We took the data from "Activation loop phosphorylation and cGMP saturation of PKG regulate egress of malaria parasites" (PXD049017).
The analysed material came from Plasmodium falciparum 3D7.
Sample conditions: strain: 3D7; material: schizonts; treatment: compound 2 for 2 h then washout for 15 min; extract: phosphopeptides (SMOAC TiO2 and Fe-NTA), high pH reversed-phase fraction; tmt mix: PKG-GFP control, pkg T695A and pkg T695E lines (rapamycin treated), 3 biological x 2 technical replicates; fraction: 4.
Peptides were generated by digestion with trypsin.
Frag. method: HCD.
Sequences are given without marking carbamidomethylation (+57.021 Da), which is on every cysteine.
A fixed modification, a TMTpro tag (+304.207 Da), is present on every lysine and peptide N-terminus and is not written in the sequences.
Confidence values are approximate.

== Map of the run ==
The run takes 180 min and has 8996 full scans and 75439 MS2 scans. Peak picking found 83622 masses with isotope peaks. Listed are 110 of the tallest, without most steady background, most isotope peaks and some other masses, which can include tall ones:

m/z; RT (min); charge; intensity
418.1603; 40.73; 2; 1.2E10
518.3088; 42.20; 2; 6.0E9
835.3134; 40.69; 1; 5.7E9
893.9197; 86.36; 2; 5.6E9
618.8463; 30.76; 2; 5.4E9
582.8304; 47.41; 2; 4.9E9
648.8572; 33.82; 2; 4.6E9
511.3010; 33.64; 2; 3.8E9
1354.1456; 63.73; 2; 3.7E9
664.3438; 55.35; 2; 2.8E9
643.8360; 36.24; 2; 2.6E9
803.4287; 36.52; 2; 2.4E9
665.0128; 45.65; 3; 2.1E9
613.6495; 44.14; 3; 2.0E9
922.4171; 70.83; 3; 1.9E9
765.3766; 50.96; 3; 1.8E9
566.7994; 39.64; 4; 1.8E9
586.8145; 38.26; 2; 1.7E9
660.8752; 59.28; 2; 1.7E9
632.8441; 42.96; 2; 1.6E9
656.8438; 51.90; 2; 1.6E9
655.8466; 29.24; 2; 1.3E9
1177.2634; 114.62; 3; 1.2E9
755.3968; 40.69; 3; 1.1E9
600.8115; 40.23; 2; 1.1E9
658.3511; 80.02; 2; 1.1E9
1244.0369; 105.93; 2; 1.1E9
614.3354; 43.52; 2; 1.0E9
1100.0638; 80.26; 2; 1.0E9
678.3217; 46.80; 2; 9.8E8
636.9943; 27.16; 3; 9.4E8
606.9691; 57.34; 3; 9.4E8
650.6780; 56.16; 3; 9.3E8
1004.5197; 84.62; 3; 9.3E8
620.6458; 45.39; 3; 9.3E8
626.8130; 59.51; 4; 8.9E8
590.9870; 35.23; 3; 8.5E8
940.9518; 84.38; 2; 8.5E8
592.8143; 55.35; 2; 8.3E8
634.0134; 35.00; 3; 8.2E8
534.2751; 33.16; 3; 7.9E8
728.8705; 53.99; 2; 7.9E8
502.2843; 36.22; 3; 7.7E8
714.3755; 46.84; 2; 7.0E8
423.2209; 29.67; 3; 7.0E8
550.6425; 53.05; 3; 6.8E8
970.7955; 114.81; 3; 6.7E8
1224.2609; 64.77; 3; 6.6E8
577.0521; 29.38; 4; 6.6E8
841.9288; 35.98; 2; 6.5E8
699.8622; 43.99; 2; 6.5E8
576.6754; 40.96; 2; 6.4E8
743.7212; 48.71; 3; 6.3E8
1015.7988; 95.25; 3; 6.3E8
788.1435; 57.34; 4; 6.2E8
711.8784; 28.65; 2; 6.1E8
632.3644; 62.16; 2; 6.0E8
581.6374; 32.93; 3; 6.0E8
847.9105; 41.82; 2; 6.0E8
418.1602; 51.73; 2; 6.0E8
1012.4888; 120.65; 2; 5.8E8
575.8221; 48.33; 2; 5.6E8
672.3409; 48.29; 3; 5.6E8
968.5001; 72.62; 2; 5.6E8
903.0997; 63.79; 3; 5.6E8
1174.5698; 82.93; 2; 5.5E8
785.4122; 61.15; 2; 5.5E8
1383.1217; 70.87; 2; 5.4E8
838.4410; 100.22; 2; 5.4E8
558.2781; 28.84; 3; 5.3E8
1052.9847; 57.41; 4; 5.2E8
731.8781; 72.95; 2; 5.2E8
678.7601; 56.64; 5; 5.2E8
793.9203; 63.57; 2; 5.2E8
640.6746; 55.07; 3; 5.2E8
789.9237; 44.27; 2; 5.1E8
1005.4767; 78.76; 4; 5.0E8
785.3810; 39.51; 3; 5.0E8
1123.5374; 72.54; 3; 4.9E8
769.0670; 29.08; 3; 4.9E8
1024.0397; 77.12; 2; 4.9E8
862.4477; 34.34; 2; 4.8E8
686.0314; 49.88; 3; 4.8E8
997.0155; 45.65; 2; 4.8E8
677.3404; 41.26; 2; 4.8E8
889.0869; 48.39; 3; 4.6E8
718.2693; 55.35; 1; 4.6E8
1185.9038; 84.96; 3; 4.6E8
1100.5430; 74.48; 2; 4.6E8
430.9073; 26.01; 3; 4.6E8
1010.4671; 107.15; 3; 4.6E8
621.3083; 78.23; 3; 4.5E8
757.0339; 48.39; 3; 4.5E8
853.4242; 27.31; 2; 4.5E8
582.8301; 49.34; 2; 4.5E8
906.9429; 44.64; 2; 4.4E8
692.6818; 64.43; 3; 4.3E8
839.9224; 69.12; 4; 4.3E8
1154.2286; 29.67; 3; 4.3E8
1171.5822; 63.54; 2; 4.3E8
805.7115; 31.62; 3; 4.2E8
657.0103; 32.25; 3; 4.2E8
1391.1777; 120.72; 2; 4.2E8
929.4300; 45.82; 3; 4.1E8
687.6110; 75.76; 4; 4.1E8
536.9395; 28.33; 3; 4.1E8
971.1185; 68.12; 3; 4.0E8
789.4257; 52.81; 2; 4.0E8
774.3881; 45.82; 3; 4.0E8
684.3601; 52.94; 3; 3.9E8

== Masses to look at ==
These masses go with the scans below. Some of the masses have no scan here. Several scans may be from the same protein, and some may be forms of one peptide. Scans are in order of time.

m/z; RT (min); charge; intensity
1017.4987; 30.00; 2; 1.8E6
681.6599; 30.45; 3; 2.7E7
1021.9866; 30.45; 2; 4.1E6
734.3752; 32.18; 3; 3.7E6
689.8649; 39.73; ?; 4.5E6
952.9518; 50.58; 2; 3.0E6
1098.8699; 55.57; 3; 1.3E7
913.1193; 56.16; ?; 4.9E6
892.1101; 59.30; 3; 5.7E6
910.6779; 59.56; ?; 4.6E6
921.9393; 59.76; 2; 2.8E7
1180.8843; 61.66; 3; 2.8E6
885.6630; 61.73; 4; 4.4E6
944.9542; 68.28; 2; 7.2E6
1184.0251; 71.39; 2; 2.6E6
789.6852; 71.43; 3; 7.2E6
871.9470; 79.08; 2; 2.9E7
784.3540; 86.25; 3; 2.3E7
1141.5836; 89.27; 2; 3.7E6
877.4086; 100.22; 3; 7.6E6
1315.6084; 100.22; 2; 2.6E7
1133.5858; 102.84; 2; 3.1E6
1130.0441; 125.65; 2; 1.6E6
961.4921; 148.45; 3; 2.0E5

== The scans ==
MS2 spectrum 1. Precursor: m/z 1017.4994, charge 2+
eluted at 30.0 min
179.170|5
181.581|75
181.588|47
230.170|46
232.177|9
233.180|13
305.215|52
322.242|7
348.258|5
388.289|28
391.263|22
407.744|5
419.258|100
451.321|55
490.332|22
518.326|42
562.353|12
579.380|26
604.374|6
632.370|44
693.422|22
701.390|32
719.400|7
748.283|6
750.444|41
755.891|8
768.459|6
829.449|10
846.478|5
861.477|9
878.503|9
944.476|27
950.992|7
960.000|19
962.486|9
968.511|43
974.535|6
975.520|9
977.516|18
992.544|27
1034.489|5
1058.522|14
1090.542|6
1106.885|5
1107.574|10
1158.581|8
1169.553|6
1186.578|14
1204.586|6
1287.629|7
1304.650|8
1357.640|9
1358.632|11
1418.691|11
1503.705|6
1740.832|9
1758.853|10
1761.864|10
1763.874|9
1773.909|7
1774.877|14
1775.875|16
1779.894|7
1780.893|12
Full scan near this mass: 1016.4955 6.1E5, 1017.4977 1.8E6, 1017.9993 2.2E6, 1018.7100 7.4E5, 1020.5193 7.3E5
Suggested sequence: NVNS[Phospho]QDNQGNQK
Certainty: high
Close rivals: nothing close
From: ATP-dependent RNA helicase DHX57, putative (PF3D7_0310500, O77360)
Explained peaks: {"whole tag": 305.215, "a1": 391.263, "b1": 419.258, "y1": 451.321, "a2": 490.332, "b2": 518.326, "y2-NH3": 562.353, "y2": 579.380, "a3": 604.374, "b3": 632.370, "y3": 693.422, "b4-H3PO4": 701.390, "y4": 750.444, "b5-H3PO4": 829.449, "y5-NH3": 861.477, "y5": 878.503, "b6-H3PO4": 944.476, "precursor-H3PO4^2+": 968.511, "y6-NH3": 975.520, "y6": 992.544, "b7-H3PO4": 1058.522, "y7-NH3": 1090.542, "y7": 1107.574, "b8-H3PO4": 1186.578, "y9-H3PO4": 1304.650, "b10-H3PO4": 1357.640, "b10-H3PO4 13C": 1358.632, "y10-H3PO4": 1418.691}

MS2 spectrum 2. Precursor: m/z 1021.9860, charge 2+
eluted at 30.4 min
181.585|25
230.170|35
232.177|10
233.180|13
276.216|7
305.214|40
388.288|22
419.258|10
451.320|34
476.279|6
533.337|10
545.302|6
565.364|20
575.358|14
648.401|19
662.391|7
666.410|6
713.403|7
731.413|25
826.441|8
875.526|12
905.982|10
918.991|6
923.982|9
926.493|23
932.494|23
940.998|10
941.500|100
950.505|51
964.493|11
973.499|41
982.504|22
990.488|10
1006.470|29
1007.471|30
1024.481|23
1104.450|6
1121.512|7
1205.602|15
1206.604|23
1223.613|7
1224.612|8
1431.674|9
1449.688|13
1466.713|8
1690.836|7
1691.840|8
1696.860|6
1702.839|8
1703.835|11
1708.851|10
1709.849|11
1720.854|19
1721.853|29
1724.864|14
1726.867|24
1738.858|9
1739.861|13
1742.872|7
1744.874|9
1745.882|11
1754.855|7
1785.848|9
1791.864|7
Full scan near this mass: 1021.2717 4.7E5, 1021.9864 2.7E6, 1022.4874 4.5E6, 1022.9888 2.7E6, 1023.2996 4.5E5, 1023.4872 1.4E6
Suggested sequence: NRSS[Phospho]CDNIM[Oxidation]NK
Certainty: fairly high
Close rivals: nothing close
From: Kinesin-13, putative (PF3D7_1245100, Q8I4Y0)
Explained peaks: {"whole tag": 305.214, "b1": 419.258, "y1": 451.320, "y2": 565.364, "b2": 575.358, "y3-CH4SO": 648.401, "b3": 662.391, "b4-H3PO4": 731.413, "y5-CH4SO": 875.526, "b6-H3PO4": 1006.470, "b6-H3PO4 13C": 1007.471, "b6": 1104.450}

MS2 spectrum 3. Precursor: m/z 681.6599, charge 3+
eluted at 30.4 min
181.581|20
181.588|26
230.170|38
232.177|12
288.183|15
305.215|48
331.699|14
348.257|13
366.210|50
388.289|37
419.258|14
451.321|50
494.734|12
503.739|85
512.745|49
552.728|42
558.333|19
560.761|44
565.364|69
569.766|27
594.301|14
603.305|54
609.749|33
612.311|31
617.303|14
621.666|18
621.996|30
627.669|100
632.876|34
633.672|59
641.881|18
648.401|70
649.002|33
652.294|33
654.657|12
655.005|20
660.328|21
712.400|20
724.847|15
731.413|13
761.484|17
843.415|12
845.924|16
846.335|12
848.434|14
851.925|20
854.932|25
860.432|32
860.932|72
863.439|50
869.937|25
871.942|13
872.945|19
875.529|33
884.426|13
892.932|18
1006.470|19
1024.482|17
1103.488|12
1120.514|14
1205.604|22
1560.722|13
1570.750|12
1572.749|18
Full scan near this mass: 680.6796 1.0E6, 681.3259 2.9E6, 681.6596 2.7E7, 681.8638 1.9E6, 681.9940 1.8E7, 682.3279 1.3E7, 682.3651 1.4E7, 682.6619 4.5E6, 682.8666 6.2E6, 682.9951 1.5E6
Same neutral mass as scan 2, at another charge and at about the same time. Recurring here: scan 2's b1, y1 and y2.
Suggested sequence: NRSS[Phospho]CDNIM[Oxidation]NK
Certainty: fairly high
Close rivals: NRS[Phospho]SCDNIM[Oxidation]NK (very low)
From: Kinesin-13, putative (PF3D7_1245100, Q8I4Y0)
Explained peaks for the first candidate: {"b2^2+": 288.183, "whole tag": 305.215, "b3^2+": 331.699, "b4-H3PO4^2+": 366.210, "b1": 419.258, "y1": 451.321, "b6-H3PO4^2+": 503.739, "b6^2+": 552.728, "b2-NH3": 558.333, "b7-H3PO4^2+": 560.761, "y2": 565.364, "b7^2+": 609.749, "b8-H3PO4^2+": 617.303, "y3-CH4SO": 648.401, "precursor-H3PO4^3+": 649.002, "precursor-CH4SO^3+": 660.328, "y3": 712.400, "b4-H3PO4": 731.413, "y4-CH4SO": 761.484, "y5-CH4SO": 875.529, "b6-H3PO4": 1006.470, "b7-H3PO4": 1120.514, "y10-CH4SO": 1560.722}

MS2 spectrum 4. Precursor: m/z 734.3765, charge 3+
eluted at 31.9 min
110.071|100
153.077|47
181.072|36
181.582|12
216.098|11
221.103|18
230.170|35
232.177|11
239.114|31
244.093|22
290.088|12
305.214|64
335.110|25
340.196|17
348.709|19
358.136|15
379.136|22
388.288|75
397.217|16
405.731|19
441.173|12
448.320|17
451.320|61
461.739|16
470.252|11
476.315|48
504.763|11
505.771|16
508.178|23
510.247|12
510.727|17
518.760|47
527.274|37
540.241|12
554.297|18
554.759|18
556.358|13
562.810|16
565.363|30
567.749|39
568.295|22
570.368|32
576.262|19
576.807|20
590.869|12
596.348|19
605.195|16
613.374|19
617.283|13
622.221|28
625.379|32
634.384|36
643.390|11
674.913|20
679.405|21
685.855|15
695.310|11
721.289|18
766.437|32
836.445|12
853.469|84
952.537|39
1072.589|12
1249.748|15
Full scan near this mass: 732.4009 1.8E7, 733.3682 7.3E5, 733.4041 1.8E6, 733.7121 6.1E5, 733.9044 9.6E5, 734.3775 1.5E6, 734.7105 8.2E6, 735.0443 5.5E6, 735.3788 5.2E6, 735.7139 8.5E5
Suggested sequence: unidentified

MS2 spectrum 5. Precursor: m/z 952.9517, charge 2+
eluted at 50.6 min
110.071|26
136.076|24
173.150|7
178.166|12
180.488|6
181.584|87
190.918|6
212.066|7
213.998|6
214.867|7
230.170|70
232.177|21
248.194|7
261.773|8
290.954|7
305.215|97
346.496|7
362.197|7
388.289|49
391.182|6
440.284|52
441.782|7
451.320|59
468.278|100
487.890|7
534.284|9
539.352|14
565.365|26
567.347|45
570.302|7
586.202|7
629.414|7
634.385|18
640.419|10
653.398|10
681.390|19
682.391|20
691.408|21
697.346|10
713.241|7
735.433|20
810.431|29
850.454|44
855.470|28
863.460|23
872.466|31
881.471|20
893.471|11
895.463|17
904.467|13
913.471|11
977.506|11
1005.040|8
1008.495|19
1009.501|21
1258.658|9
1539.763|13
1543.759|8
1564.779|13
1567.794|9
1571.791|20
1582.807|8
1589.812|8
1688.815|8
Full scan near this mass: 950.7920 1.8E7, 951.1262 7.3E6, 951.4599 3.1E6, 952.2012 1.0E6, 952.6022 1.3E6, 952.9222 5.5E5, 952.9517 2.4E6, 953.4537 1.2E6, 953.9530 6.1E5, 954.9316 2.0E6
Suggested sequence: YVNEM[Oxidation]DTS[Phospho]NK
Certainty: fairly high
Close rivals: YVNEM[Oxidation]DT[Phospho]SNK (very low)
From: Kinesin-13, putative (PF3D7_1245100, Q8I4Y0)
Explained peaks for the first candidate: {"immonium Y": 136.076, "whole tag": 305.215, "a1": 440.284, "y1": 451.320, "b1": 468.278, "a2": 539.352, "y2": 565.365, "b2": 567.347, "y3-H3PO4": 634.385, "a3": 653.398, "b3": 681.390, "y4-H3PO4": 735.433, "b4": 810.431, "y5-H3PO4": 850.454, "b5-CH4SO": 893.471, "b6-CH4SO": 1008.495, "b6-CH4SO 13C": 1009.501}

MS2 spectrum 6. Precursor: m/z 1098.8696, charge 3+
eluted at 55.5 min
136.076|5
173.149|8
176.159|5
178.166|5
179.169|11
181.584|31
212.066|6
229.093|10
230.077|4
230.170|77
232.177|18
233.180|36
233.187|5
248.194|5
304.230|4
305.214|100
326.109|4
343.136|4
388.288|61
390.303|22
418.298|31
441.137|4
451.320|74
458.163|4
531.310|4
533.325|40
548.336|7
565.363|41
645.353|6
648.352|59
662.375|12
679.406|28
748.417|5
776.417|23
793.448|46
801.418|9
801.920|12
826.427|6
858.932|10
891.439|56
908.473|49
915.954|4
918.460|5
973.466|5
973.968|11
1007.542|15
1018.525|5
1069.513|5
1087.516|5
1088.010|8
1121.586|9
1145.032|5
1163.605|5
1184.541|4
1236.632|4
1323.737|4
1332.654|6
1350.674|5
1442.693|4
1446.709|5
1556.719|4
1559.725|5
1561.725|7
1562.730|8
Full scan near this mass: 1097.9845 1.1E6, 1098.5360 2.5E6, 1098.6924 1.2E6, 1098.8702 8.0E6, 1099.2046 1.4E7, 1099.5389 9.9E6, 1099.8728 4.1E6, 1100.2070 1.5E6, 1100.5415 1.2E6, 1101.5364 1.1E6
Suggested sequence: LDDQDKYDDNDNNNVDNNNK
Certainty: high
Close rivals: nothing close
From: Kinesin-13, putative (PF3D7_1245100, Q8I4Y0)
Explained peaks: {"immonium Y": 136.076, "int(NN)": 229.093, "int(DN)": 230.077, "whole tag": 305.214, "int(NNN)": 343.136, "a1": 390.303, "b1": 418.298, "y1": 451.320, "int(NDNN)": 458.163, "b2": 533.325, "y2-NH3": 548.336, "y2": 565.363, "b3": 648.352, "b6^2+": 662.375, "y3": 679.406, "a4": 748.417, "b4": 776.417, "y4": 793.448, "b8^2+": 801.418, "b8^2+ 13C": 801.920, "int(DKYD)": 826.427, "b9^2+": 858.932, "b5": 891.439, "y5": 908.473, "b10^2+": 915.954, "b11^2+": 973.466, "b11^2+ 13C": 973.968, "y6": 1007.542, "b13^2+": 1087.516, "b13^2+ 13C": 1088.010, "y7": 1121.586, "b6": 1323.737, "y9-NH3": 1332.654, "y11-NH3": 1561.725, "y11-NH3 13C": 1562.730}

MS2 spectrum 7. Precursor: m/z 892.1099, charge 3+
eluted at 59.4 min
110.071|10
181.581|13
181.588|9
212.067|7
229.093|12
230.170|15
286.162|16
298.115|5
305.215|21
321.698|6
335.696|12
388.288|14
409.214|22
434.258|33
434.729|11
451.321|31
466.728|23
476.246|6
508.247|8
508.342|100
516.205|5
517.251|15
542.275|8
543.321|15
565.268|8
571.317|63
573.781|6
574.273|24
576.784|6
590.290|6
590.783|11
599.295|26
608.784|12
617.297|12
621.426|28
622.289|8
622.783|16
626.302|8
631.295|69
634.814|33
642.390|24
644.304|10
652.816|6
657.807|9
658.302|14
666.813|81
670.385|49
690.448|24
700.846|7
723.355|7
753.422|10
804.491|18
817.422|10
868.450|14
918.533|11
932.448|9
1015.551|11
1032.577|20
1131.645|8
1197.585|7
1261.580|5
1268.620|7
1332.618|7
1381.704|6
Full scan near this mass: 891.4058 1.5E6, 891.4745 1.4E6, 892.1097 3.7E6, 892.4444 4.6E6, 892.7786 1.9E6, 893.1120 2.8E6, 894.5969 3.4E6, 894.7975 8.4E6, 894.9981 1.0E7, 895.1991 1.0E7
Suggested sequence: EHVM[Oxidation]DTNNALVNNNS[Phospho]LGK
Certainty: high
Close rivals: nothing close
From: ATP-dependent RNA helicase DHX57, putative (PF3D7_0310500, O77360)
Explained peaks: {"immonium H": 110.071, "int(NN)": 229.093, "b2^2+": 286.162, "whole tag": 305.215, "b3^2+": 335.696, "b4^2+": 409.214, "b1": 434.258, "y1": 451.321, "b5^2+": 466.728, "b6-H2O^2+": 508.247, "y2": 508.342, "b6^2+": 517.251, "a2": 543.321, "b7-H2O^2+": 565.268, "b2": 571.317, "b7^2+": 574.273, "y3": 621.426, "b8-H2O^2+": 622.289, "b8-NH3^2+": 622.783, "b8^2+": 631.295, "a3": 642.390, "b9-H2O^2+": 657.807, "b9-NH3^2+": 658.302, "b9^2+": 666.813, "b3": 670.385, "y4-H3PO4": 690.448, "b10^2+": 723.355, "b4-CH4SO": 753.422, "y5-H3PO4": 804.491, "b4": 817.422, "b5-CH4SO": 868.450, "y6-H3PO4": 918.533, "b5": 932.448, "y7-H3PO4": 1032.577, "y8-H3PO4": 1131.645, "b8-CH4SO": 1197.585, "b8": 1261.580, "b9-CH4SO": 1268.620, "b9": 1332.618, "b10-CH4SO": 1381.704}

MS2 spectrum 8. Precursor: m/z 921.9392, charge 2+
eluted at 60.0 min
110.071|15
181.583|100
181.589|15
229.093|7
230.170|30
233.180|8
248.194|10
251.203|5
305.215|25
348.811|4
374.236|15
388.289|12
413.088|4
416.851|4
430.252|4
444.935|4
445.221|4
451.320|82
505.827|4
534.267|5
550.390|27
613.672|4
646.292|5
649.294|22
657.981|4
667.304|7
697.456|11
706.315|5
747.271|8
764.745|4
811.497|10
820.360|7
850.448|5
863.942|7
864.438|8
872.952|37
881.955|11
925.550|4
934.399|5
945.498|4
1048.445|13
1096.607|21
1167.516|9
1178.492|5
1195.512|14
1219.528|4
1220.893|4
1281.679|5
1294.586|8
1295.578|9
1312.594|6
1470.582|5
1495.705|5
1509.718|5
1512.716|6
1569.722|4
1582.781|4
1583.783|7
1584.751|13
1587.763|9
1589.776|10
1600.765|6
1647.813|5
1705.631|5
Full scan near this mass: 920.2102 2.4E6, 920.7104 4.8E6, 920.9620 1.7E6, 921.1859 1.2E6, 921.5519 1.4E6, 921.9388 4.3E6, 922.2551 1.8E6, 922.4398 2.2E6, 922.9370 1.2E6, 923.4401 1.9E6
Suggested sequence: S[Phospho]CDGNNNFVK
Certainty: high
Close rivals: nothing close
From: ATP-dependent RNA helicase DHX57, putative (PF3D7_0310500, O77360)
Explained peaks: {"whole tag": 305.215, "y1": 451.320, "b2-H3PO4": 534.267, "y2": 550.390, "b3-H3PO4": 649.294, "y3": 697.456, "b4-H3PO4": 706.315, "b3": 747.271, "y4": 811.497, "b5-H3PO4": 820.360, "precursor-H3PO4^2+": 872.952, "y5": 925.550, "b6-H3PO4": 934.399, "b7-H3PO4": 1048.445, "y7": 1096.607, "b8-H3PO4": 1195.512, "b9-H3PO4": 1294.586}

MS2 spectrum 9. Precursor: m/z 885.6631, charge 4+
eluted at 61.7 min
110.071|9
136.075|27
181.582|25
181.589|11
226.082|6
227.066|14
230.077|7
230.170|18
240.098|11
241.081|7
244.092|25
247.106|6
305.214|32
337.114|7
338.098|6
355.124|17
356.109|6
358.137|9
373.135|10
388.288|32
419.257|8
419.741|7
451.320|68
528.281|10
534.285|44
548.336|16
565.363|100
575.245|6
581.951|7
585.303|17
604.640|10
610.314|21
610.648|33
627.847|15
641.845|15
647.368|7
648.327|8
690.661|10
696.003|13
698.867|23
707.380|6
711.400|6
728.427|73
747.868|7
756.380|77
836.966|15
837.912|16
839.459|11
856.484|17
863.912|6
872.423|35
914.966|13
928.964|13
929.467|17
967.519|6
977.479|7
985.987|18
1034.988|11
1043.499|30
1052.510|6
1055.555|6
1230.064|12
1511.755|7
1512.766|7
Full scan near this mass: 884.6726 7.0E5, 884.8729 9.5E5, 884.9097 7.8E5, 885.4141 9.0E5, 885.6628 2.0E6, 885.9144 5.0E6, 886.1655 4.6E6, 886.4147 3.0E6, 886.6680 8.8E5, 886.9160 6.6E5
Suggested sequence: NDIHRDNINDYS[Phospho]LNDQEDQQYNK
Certainty: high
Close rivals: nothing close
From: ATP-dependent RNA helicase DHX57, putative (PF3D7_0310500, O77360)
Explained peaks: {"immonium H": 110.071, "immonium Y": 136.075, "int(DN)": 230.077, "int(DQ)": 244.092, "whole tag": 305.214, "int(DQE-H2O)": 355.124, "int(NDQ)": 358.137, "int(DQE)": 373.135, "b1": 419.257, "y1": 451.320, "b6^2+": 528.281, "b2": 534.285, "y2-NH3": 548.336, "y2": 565.363, "b7^2+": 585.303, "b8^2+": 641.845, "b3": 647.368, "b9^2+": 698.867, "y3-NH3": 711.400, "y3": 728.427, "b10-NH3^2+": 747.868, "b10^2+": 756.380, "b11^2+": 837.912, "y4-NH3": 839.459, "y4": 856.484, "b12-H3PO4^2+": 872.423, "b13-H3PO4^2+": 928.964, "b13-H3PO4^2+ 13C": 929.467, "y5-NH3": 967.519, "b14-H3PO4^2+": 985.987, "b15-H3PO4^2+": 1043.499, "b6": 1055.555, "b10": 1511.755, "b10 13C": 1512.766}

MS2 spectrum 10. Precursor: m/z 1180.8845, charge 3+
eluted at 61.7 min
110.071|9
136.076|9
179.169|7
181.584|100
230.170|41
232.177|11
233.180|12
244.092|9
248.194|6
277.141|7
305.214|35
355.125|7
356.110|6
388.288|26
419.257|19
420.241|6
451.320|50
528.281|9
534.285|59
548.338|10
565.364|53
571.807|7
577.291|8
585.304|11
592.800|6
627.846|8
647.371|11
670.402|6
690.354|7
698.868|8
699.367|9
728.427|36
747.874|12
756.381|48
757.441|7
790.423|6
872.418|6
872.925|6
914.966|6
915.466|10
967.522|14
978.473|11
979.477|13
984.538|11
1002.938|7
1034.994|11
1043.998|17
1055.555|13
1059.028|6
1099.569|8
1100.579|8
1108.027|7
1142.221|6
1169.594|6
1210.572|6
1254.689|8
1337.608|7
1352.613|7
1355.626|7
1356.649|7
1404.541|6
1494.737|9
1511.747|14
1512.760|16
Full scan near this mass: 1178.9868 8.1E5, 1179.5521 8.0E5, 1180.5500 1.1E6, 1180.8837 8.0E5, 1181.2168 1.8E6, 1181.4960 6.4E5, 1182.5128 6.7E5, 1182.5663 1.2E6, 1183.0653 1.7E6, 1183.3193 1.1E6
Suggested sequence: NDIHRDNINDYS[Phospho]LNDQEDQQYNK picked at isotope +1
Certainty: high
Close rivals: nothing close
From: ATP-dependent RNA helicase DHX57, putative (PF3D7_0310500, O77360)
Explained peaks: {"immonium H": 110.071, "immonium Y": 136.076, "int(DQ)": 244.092, "whole tag": 305.214, "b1": 419.257, "y1": 451.320, "b6^2+": 528.281, "b2": 534.285, "y2-NH3": 548.338, "y2": 565.364, "b7^2+": 585.304, "b3": 647.371, "b9-NH3^2+": 690.354, "b9^2+": 698.868, "b9^2+ 13C": 699.367, "y3": 728.427, "b10-NH3^2+": 747.874, "b10^2+": 756.381, "b12-H3PO4^2+": 872.418, "b12-H3PO4^2+ 13C": 872.925, "y5-NH3": 967.522, "y5": 984.538, "b6": 1055.555, "y6": 1099.569, "y6 13C": 1100.579, "b7": 1169.594, "b10-NH3": 1494.737, "b10": 1511.747, "b10 13C": 1512.760}

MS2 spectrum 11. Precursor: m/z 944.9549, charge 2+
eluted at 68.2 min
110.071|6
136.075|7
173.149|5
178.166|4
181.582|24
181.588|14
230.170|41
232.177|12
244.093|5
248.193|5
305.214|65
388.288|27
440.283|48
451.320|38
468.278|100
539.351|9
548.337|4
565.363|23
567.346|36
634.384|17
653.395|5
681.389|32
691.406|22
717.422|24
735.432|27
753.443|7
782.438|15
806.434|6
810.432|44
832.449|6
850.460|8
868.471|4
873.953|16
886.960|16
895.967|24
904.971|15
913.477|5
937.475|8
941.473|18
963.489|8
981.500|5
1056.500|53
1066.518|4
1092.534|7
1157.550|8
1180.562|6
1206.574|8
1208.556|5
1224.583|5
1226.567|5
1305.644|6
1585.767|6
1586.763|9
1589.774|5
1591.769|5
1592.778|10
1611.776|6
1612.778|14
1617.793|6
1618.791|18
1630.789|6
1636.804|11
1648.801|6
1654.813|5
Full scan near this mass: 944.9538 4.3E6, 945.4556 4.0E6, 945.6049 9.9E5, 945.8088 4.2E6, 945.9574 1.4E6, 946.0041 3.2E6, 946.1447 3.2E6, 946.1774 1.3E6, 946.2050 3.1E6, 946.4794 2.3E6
Compared with scan 5, this peptide measures about 15.99 Da lighter. Shared peaks include scan 5's b1, b2, b3, b4, y1 and y2.
Suggested sequence: YVNEMDTS[Phospho]NK
Certainty: high
Close rivals: nothing close
From: Kinesin-13, putative (PF3D7_1245100, Q8I4Y0)
Explained peaks: {"immonium Y": 136.075, "int(NE)": 244.093, "whole tag": 305.214, "a1": 440.283, "y1": 451.320, "b1": 468.278, "a2": 539.351, "y2-NH3": 548.337, "y2": 565.363, "b2": 567.346, "y3-H3PO4": 634.384, "a3": 653.395, "b3": 681.389, "y4-H3PO4": 735.432, "a4": 782.438, "b4": 810.432, "y5-H3PO4": 850.460, "precursor-H3PO4^2+": 895.967, "a5": 913.477, "b5": 941.473, "y6-H3PO4": 981.500, "b6": 1056.500, "b7": 1157.550, "y8-H3PO4": 1224.583, "b8-H3PO4": 1226.567}

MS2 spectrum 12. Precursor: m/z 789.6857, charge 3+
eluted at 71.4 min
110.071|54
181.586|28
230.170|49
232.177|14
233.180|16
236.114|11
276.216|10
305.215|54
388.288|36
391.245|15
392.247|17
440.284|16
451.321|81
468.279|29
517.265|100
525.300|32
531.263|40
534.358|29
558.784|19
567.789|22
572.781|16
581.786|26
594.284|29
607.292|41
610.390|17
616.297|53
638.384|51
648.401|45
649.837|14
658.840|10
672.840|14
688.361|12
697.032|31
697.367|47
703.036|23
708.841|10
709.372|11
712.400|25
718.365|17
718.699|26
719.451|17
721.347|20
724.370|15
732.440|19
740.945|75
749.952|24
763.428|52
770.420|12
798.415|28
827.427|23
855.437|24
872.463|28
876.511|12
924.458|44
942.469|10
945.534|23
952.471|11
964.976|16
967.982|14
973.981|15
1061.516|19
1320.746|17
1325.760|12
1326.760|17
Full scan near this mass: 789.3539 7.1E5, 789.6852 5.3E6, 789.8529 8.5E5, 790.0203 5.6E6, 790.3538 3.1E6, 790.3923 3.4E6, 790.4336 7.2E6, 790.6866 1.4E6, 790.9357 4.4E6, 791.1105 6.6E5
Suggested sequence: YGLCGS[Phospho]HTS[Phospho]IDNM[Oxidation]K
Certainty: medium
Close rivals: YGLCGSHT[Phospho]S[Phospho]IDNM[Oxidation]K (very low)
From: Kinesin-13, putative (PF3D7_1245100, Q8I4Y0)
Explained peaks for the first candidate: {"immonium H": 110.071, "whole tag": 305.215, "a1": 440.284, "y1": 451.321, "b1": 468.279, "b2": 525.300, "b7-H3PO4^2+": 531.263, "y2-CH4SO": 534.358, "b8-H3PO4^2+": 581.786, "a3": 610.390, "b3": 638.384, "y3-CH4SO": 648.401, "y3": 712.400, "y4-CH4SO": 763.428, "a4": 770.420, "b4": 798.415, "y4": 827.427, "b5": 855.437, "y5-CH4SO": 876.511, "b6-H3PO4": 924.458, "b7-H3PO4": 1061.516}

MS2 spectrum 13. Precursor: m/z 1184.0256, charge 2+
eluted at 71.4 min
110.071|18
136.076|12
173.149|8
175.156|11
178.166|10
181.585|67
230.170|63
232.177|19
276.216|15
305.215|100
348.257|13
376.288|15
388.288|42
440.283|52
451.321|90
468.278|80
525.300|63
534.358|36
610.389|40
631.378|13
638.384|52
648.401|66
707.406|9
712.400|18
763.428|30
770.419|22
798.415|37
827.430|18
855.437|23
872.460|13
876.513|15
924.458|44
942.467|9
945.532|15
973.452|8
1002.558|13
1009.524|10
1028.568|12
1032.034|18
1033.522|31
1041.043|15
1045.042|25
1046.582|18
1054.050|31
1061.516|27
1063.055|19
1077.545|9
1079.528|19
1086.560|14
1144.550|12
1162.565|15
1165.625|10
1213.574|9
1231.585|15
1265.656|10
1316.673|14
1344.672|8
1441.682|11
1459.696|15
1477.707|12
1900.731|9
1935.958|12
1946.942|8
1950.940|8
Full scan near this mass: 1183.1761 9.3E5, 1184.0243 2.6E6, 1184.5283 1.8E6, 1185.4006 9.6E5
Suggested sequence: YGLCGSHT[Phospho]S[Phospho]IDNM[Oxidation]K
Certainty: high
Close rivals: nothing close
From: Kinesin-13, putative (PF3D7_1245100, Q8I4Y0)
Explained peaks: {"immonium H": 110.071, "immonium Y": 136.076, "whole tag": 305.215, "a1": 440.283, "y1": 451.321, "b1": 468.278, "b2": 525.300, "y2-CH4SO": 534.358, "a3": 610.389, "b3": 638.384, "y3-CH4SO": 648.401, "y3": 712.400, "y4-CH4SO": 763.428, "a4": 770.419, "b4": 798.415, "y4": 827.430, "b5": 855.437, "y5-CH4SO": 876.513, "b6-H2O": 924.458, "b6": 942.467, "y6-H3PO4": 1009.524, "b7-H2O": 1061.516, "b7": 1079.528, "b8-H3PO4": 1162.565}

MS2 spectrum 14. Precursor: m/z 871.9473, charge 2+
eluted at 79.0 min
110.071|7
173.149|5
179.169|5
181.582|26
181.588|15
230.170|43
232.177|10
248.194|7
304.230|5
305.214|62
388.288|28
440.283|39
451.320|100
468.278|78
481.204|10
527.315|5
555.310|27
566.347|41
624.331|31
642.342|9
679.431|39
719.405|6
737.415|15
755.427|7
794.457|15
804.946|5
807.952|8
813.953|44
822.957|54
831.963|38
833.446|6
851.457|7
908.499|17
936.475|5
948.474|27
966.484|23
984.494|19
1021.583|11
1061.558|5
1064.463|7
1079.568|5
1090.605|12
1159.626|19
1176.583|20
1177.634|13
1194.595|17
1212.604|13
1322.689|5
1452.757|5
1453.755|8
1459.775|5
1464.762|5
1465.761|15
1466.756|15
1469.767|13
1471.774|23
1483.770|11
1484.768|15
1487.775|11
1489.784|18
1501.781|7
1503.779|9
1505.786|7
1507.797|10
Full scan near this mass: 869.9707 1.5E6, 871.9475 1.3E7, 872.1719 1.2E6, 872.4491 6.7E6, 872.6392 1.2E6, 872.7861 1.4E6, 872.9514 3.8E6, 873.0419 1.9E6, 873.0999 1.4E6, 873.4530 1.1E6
Suggested sequence: YSS[Phospho]LNDIDK
Certainty: high
Close rivals: nothing close
From: Kinesin-13, putative (PF3D7_1245100, Q8I4Y0)
Explained peaks: {"whole tag": 305.214, "a1": 440.283, "y1": 451.320, "b1": 468.278, "a2": 527.315, "b2": 555.310, "y2": 566.347, "b3-H3PO4": 624.331, "y3": 679.431, "b4-H3PO4": 737.415, "y4": 794.457, "precursor-H3PO4^2+": 822.957, "b5-H3PO4": 851.457, "y5": 908.499, "b6-H3PO4": 966.484, "y6": 1021.583, "b6": 1064.463, "b7-H3PO4": 1079.568, "y7-H3PO4": 1090.605, "y8-H3PO4": 1177.634, "b8-H3PO4": 1194.595}

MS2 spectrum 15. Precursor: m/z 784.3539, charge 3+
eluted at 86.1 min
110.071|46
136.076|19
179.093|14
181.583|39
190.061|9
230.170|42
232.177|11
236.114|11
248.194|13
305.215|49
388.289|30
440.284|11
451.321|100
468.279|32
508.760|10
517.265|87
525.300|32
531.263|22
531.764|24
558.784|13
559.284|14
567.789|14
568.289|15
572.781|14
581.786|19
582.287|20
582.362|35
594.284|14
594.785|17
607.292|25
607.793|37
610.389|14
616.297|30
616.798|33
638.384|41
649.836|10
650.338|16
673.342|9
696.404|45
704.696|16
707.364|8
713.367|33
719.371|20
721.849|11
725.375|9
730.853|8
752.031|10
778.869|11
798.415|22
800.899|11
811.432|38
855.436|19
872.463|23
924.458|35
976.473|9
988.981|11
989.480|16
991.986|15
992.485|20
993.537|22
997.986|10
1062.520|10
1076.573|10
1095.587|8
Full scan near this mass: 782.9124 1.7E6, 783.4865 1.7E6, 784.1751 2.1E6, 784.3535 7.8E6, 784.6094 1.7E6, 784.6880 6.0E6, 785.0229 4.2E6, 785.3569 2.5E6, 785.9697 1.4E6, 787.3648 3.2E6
Against scan 13, the neutral mass is about 16.00 Da lighter. The peaks in common include that scan's b1, b2, b3, b4, b5 and y1. Moved by the same mass: that scan's y3 to 696.404, y4 to 811.432.
Suggested sequence: YGLCGS[Phospho]HTS[Phospho]IDNMK
Certainty: fairly high
Close rivals: nothing close
From: Kinesin-13, putative (PF3D7_1245100, Q8I4Y0)
Explained peaks: {"immonium H": 110.071, "immonium Y": 136.076, "whole tag": 305.215, "a1": 440.284, "y1": 451.321, "b1": 468.279, "b2": 525.300, "b7-H3PO4^2+": 531.263, "b7-H3PO4^2+ 13C": 531.764, "b8-H3PO4^2+": 581.786, "b8-H3PO4^2+ 13C": 582.287, "y2": 582.362, "a3": 610.389, "b3": 638.384, "y3": 696.404, "b4": 798.415, "y4": 811.432, "b5": 855.436, "b6-H3PO4": 924.458, "y6-H3PO4": 993.537}

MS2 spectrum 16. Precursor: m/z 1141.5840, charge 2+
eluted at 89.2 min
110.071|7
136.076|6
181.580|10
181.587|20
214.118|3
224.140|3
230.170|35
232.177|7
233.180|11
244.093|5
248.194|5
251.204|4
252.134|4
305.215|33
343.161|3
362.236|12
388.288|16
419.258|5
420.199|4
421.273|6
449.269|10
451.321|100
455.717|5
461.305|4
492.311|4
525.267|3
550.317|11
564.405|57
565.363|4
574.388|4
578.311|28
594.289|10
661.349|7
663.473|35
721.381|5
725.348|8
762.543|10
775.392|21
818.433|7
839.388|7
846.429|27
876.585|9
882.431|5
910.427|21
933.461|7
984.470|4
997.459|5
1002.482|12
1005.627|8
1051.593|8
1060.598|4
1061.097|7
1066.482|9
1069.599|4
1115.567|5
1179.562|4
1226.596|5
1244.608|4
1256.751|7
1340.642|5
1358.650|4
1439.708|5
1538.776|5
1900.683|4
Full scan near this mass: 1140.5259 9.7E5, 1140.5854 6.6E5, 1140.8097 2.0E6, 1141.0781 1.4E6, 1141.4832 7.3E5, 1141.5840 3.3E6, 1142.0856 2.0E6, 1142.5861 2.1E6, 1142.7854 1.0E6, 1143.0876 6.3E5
Suggested sequence: GSEM[Oxidation]NASS[Phospho]IENVVIK
Certainty: fairly high
Close rivals: nothing close
From: Kinesin-13, putative (PF3D7_1245100, Q8I4Y0)
Explained peaks: {"int(NV)": 214.118, "int(EN)": 244.093, "whole tag": 305.215, "int(ENV)": 343.161, "b1": 362.236, "a2": 421.273, "b2": 449.269, "y1": 451.321, "a3": 550.317, "y2": 564.405, "b3": 578.311, "b4-CH4SO": 661.349, "y3": 663.473, "b4": 725.348, "y4": 762.543, "b5-CH4SO": 775.392, "b5": 839.388, "b6-CH4SO": 846.429, "y5": 876.585, "a6": 882.431, "b6": 910.427, "b7-CH4SO": 933.461, "b7": 997.459, "y6": 1005.627, "b8-H3PO4": 1066.482, "b9-H3PO4": 1179.562}

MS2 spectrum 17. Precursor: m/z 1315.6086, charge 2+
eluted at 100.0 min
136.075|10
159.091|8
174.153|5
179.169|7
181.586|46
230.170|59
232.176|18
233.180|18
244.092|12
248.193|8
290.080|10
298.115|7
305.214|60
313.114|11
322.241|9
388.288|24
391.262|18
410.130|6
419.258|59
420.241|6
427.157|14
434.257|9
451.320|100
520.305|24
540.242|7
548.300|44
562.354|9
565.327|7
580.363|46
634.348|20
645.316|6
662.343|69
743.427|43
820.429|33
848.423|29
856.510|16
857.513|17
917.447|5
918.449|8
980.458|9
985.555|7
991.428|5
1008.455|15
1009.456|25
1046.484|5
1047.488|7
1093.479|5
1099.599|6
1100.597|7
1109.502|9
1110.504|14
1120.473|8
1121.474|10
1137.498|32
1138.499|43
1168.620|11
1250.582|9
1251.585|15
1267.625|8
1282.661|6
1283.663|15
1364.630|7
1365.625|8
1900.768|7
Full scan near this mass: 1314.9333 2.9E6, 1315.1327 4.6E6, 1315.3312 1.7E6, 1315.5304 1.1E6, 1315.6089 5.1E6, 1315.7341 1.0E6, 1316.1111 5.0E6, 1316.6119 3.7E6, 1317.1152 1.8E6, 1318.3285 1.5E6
Suggested sequence: NENWCEINS[Phospho]NELYEK
Certainty: high
Close rivals: nothing close
From: ATP-dependent RNA helicase DHX57, putative (PF3D7_0310500, O77360)
Explained peaks: {"immonium Y": 136.075, "immonium W": 159.091, "int(EN)": 244.092, "int(CE)": 290.080, "whole tag": 305.214, "a1": 391.262, "b1": 419.258, "y1": 451.320, "a2": 520.305, "b2": 548.300, "y2-H2O": 562.354, "y2": 580.363, "a3": 634.348, "b3-NH3": 645.316, "b3": 662.343, "y3": 743.427, "a4": 820.429, "b4": 848.423, "y4": 856.510, "y4 13C": 857.513, "a5": 980.458, "y5": 985.555, "b5-NH3": 991.428, "b5": 1008.455, "y6": 1099.599, "y6 13C": 1100.597, "a6": 1109.502, "b6-NH3": 1120.473, "b6-NH3 13C": 1121.474, "b6": 1137.498, "b6 13C": 1138.499, "y7-H3PO4": 1168.620, "b7": 1250.582, "y8-H3PO4": 1282.661, "b8": 1364.630, "b8 13C": 1365.625}

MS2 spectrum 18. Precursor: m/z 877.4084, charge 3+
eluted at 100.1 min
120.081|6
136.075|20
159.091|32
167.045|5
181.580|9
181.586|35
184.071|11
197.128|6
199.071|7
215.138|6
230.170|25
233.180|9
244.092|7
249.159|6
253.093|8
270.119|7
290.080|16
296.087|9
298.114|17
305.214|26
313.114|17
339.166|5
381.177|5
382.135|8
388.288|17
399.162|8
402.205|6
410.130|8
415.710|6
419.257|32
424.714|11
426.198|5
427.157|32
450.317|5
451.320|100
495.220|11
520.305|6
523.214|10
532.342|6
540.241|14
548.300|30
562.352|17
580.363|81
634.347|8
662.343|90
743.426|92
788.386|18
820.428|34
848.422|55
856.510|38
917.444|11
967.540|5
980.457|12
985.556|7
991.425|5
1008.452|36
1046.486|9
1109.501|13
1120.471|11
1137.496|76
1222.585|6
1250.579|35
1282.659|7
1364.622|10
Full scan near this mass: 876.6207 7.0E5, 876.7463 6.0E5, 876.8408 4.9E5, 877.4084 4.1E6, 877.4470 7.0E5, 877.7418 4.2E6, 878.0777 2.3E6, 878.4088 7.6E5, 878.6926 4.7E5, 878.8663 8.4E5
The same neutral mass as scan 17, at another charge and at about the same time. Recurring here: scan 17's b6, b7, b8, y1, y2, y3, y4 and y5.
Suggested sequence: NENWCEINS[Phospho]NELYEK
Certainty: high
Close rivals: nothing close
From: ATP-dependent RNA helicase DHX57, putative (PF3D7_0310500, O77360)
Explained peaks: {"immonium Y": 136.075, "immonium W": 159.091, "int(EN)": 244.092, "int(CE)": 290.080, "whole tag": 305.214, "b1": 419.257, "y1": 451.320, "a2": 520.305, "b2": 548.300, "y2-H2O": 562.352, "y2": 580.363, "a3": 634.347, "b3": 662.343, "y3": 743.426, "a4": 820.428, "b4": 848.422, "y4": 856.510, "y5-H2O": 967.540, "a5": 980.457, "y5": 985.556, "b5-NH3": 991.425, "b5": 1008.452, "a6": 1109.501, "b6-NH3": 1120.471, "b6": 1137.496, "a7": 1222.585, "b7": 1250.579, "y8-H3PO4": 1282.659, "b8": 1364.622}

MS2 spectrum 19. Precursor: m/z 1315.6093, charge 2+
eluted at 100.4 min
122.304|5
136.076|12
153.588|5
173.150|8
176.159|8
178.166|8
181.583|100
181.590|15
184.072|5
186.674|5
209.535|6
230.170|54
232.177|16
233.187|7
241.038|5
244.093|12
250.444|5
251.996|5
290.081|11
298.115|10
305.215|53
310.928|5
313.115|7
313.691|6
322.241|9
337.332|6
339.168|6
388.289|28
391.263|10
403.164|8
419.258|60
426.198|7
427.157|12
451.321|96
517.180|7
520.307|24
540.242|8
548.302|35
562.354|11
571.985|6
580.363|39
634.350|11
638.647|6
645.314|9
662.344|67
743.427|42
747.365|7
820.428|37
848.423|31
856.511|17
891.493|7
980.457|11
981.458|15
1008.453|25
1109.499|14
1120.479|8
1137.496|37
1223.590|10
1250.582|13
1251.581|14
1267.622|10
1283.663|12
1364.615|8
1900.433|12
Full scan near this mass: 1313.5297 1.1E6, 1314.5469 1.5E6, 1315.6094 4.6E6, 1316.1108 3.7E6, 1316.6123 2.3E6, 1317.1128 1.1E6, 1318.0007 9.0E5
Same neutral mass as scan 18, in a different charge state and at about the same time. Recurring here: scan 18's b5, b6, b7, b8, y1, y2, y3 and y4.
Suggested sequence: NENWCEINS[Phospho]NELYEK
Certainty: high
Close rivals: nothing close
From: ATP-dependent RNA helicase DHX57, putative (PF3D7_0310500, O77360)
Explained peaks: {"immonium Y": 136.076, "int(EN)": 244.093, "int(CE)": 290.081, "whole tag": 305.215, "a1": 391.263, "int(CEI)": 403.164, "b1": 419.258, "y1": 451.321, "a2": 520.307, "b2": 548.302, "y2-H2O": 562.354, "y2": 580.363, "a3": 634.350, "b3-NH3": 645.314, "b3": 662.344, "y3": 743.427, "y9^2+": 747.365, "a4": 820.428, "b4": 848.423, "y4": 856.511, "a5": 980.457, "b5": 1008.453, "a6": 1109.499, "b6-NH3": 1120.479, "b6": 1137.496, "b7": 1250.582, "b7 13C": 1251.581, "b8": 1364.615}

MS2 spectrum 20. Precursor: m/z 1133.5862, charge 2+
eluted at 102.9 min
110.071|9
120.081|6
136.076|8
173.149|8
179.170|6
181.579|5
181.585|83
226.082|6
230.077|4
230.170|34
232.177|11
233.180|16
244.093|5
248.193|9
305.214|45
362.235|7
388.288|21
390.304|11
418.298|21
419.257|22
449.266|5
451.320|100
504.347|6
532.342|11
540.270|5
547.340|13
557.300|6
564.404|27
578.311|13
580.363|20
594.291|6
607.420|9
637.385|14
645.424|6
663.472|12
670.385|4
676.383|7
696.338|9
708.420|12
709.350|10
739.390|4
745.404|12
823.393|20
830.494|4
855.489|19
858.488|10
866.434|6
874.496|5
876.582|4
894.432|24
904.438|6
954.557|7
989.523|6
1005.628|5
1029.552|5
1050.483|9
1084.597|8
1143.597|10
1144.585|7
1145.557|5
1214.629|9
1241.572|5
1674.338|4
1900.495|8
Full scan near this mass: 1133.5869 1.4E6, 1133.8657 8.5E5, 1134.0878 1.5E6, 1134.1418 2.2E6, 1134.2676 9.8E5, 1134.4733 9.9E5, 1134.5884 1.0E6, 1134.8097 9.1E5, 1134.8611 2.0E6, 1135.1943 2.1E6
Relative to scan 16, the neutral mass is about 16.00 Da lighter. Shared peaks include that scan's b1, b2, b3, y1, y2, y3, y5 and y6. Moved by the same mass: scan 16's b4 to 709.350, b5 to 823.393, b6 to 894.432.
Suggested sequence: GSEMNAS[Phospho]SIENVVIK
Certainty: low
Close rivals: GSEMNASS[Phospho]IENVVIK (low)
From: Kinesin-13, putative (PF3D7_1245100, Q8I4Y0)
Explained peaks for the first candidate: {"whole tag": 305.214, "b1": 362.235, "b2": 449.266, "y1": 451.320, "y2": 564.404, "b3": 578.311, "y3": 663.472, "b4": 709.350, "b5": 823.393, "a6": 866.434, "y5": 876.582, "b6": 894.432, "y6": 1005.628, "b8-H3PO4": 1050.483, "precursor-H3PO4^2+": 1084.597}
Likely interfering peptide: IEES[Phospho]LGNNAVFAGEK (2+, m/z 1133.58): b2 547.340, y2 580.363, y3 637.385, b3 676.383, y4 708.420, y5 855.489, y6 954.557, b8 1241.572

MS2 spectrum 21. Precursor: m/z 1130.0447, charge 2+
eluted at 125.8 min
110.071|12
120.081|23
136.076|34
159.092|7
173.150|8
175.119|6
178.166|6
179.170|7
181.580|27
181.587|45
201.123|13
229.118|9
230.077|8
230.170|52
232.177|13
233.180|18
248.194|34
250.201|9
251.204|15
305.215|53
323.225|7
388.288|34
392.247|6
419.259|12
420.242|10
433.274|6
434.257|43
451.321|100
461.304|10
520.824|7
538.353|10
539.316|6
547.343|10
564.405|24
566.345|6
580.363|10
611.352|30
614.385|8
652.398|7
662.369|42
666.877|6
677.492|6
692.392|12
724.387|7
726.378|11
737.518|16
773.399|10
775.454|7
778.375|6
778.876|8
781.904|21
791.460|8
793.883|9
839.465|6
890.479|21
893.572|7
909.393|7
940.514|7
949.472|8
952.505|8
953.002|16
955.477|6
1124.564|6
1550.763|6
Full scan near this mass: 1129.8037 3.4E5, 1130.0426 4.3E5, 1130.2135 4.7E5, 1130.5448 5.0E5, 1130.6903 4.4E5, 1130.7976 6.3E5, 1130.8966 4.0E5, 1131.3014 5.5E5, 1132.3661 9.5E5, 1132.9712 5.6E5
Suggested sequence: EIDIDFS[Phospho]DTLDCK
Certainty: high
Close rivals: nothing close
From: Uncharacterized protein PF3D7_1446700 (PF14_0444, Q8IL06)
Explained peaks: {"immonium F": 120.081, "whole tag": 305.215, "b1": 434.257, "y1": 451.321, "b2": 547.343, "y2": 611.352, "b3": 662.369, "y3": 726.378, "b4": 775.454, "y4": 839.465, "b5": 890.479, "y5": 940.514, "y7-H3PO4": 1124.564, "b11-H3PO4": 1550.763}

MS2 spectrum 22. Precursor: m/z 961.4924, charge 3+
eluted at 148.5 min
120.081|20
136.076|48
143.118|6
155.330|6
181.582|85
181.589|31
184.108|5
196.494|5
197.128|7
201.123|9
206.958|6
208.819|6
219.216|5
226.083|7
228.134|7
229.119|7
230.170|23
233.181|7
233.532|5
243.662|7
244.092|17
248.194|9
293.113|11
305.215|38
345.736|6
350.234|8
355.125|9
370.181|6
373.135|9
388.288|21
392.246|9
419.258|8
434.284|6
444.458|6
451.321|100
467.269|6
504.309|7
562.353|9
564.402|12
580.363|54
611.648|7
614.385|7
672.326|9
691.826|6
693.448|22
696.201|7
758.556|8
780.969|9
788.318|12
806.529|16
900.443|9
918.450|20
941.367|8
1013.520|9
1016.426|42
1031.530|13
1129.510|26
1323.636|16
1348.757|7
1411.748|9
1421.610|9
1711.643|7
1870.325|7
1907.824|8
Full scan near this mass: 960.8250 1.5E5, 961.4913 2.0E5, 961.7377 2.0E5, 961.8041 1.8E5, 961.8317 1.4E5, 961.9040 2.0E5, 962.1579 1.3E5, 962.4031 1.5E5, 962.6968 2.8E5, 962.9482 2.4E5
Suggested sequence: SS[Phospho]NDLDIYEIGLNEELLEK
Certainty: high
Close rivals: nothing close
From: Pre-mRNA-processing factor 19 (PF3D7_0308600, O77325)
Explained peaks: {"immonium Y": 136.076, "int(DL-CO)": 201.123, "int(NE-H2O)": 226.083, "int(LN)": 228.134, "int(DL)": 229.119, "int(NE)": 244.092, "int(YE)": 293.113, "whole tag": 305.215, "int(NEE-H2O)": 355.125, "int(NEE)": 373.135, "b1": 392.246, "y1": 451.321, "y2-H2O": 562.353, "y2": 580.363, "y3": 693.448, "b4": 788.318, "y4": 806.529, "b6-H3PO4": 918.450, "b6": 1016.426, "b7-H3PO4": 1031.530, "b7": 1129.510, "b9-H3PO4": 1323.636, "y9": 1348.757, "b9": 1421.610}

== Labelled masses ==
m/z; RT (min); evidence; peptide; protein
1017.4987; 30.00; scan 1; NVNS[Phospho]QDNQGNQK; ATP-dependent RNA helicase DHX57, putative (O77360)
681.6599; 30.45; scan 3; NRSS[Phospho]CDNIM[Oxidation]NK (site uncertain); Kinesin-13, putative (Q8I4Y0)
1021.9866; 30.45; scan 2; NRSS[Phospho]CDNIM[Oxidation]NK; Kinesin-13, putative (Q8I4Y0)
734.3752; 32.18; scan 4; unassigned; -
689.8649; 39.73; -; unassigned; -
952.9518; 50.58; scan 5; YVNEM[Oxidation]DTS[Phospho]NK (site uncertain); Kinesin-13, putative (Q8I4Y0)
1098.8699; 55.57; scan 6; LDDQDKYDDNDNNNVDNNNK; Kinesin-13, putative (Q8I4Y0)
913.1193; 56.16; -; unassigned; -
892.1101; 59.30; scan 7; EHVM[Oxidation]DTNNALVNNNS[Phospho]LGK; ATP-dependent RNA helicase DHX57, putative (O77360)
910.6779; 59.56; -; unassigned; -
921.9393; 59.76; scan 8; S[Phospho]CDGNNNFVK; ATP-dependent RNA helicase DHX57, putative (O77360)
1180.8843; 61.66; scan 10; NDIHRDNINDYS[Phospho]LNDQEDQQYNK picked at isotope +1; ATP-dependent RNA helicase DHX57, putative (O77360)
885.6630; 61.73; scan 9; NDIHRDNINDYS[Phospho]LNDQEDQQYNK; ATP-dependent RNA helicase DHX57, putative (O77360)
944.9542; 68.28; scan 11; YVNEMDTS[Phospho]NK; Kinesin-13, putative (Q8I4Y0)
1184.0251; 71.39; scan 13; YGLCGSHT[Phospho]S[Phospho]IDNM[Oxidation]K; Kinesin-13, putative (Q8I4Y0)
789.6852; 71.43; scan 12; YGLCGS[Phospho]HTS[Phospho]IDNM[Oxidation]K (site uncertain); Kinesin-13, putative (Q8I4Y0)
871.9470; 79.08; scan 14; YSS[Phospho]LNDIDK; Kinesin-13, putative (Q8I4Y0)
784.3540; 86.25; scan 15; YGLCGS[Phospho]HTS[Phospho]IDNMK; Kinesin-13, putative (Q8I4Y0)
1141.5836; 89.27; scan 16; GSEM[Oxidation]NASS[Phospho]IENVVIK; Kinesin-13, putative (Q8I4Y0)
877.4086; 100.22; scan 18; NENWCEINS[Phospho]NELYEK; ATP-dependent RNA helicase DHX57, putative (O77360)
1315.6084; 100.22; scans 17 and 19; NENWCEINS[Phospho]NELYEK; ATP-dependent RNA helicase DHX57, putative (O77360)
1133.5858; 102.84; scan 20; GSEMNAS[Phospho]SIENVVIK (site uncertain); Kinesin-13, putative (Q8I4Y0)
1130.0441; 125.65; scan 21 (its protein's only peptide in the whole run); EIDIDFS[Phospho]DTLDCK; PF14_0444 (rests on one peptide)
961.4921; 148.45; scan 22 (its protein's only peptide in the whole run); SS[Phospho]NDLDIYEIGLNEELLEK; Pre-mRNA-processing factor 19 (O77325) (rests on one peptide)

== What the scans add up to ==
- Scans 1, 7, 8, 9, 10, 17, 18 and 19: 5 peptides of ATP-dependent RNA helicase DHX57, putative (PF3D7_0310500, O77360). These scans cover residues 433-447, 750-759, 1706-1723, 1728-1750 and 2048-2059 of its 2269 residues.
- Scans 2, 3, 5, 6, 11, 12, 13, 14, 15, 16 and 20: 6 peptides of Kinesin-13, putative (PF3D7_1245100, Q8I4Y0). These scans cover residues 397-411, 458-466, 602-612, 749-758, 922-935 and 1057-1076 of its 1326 residues.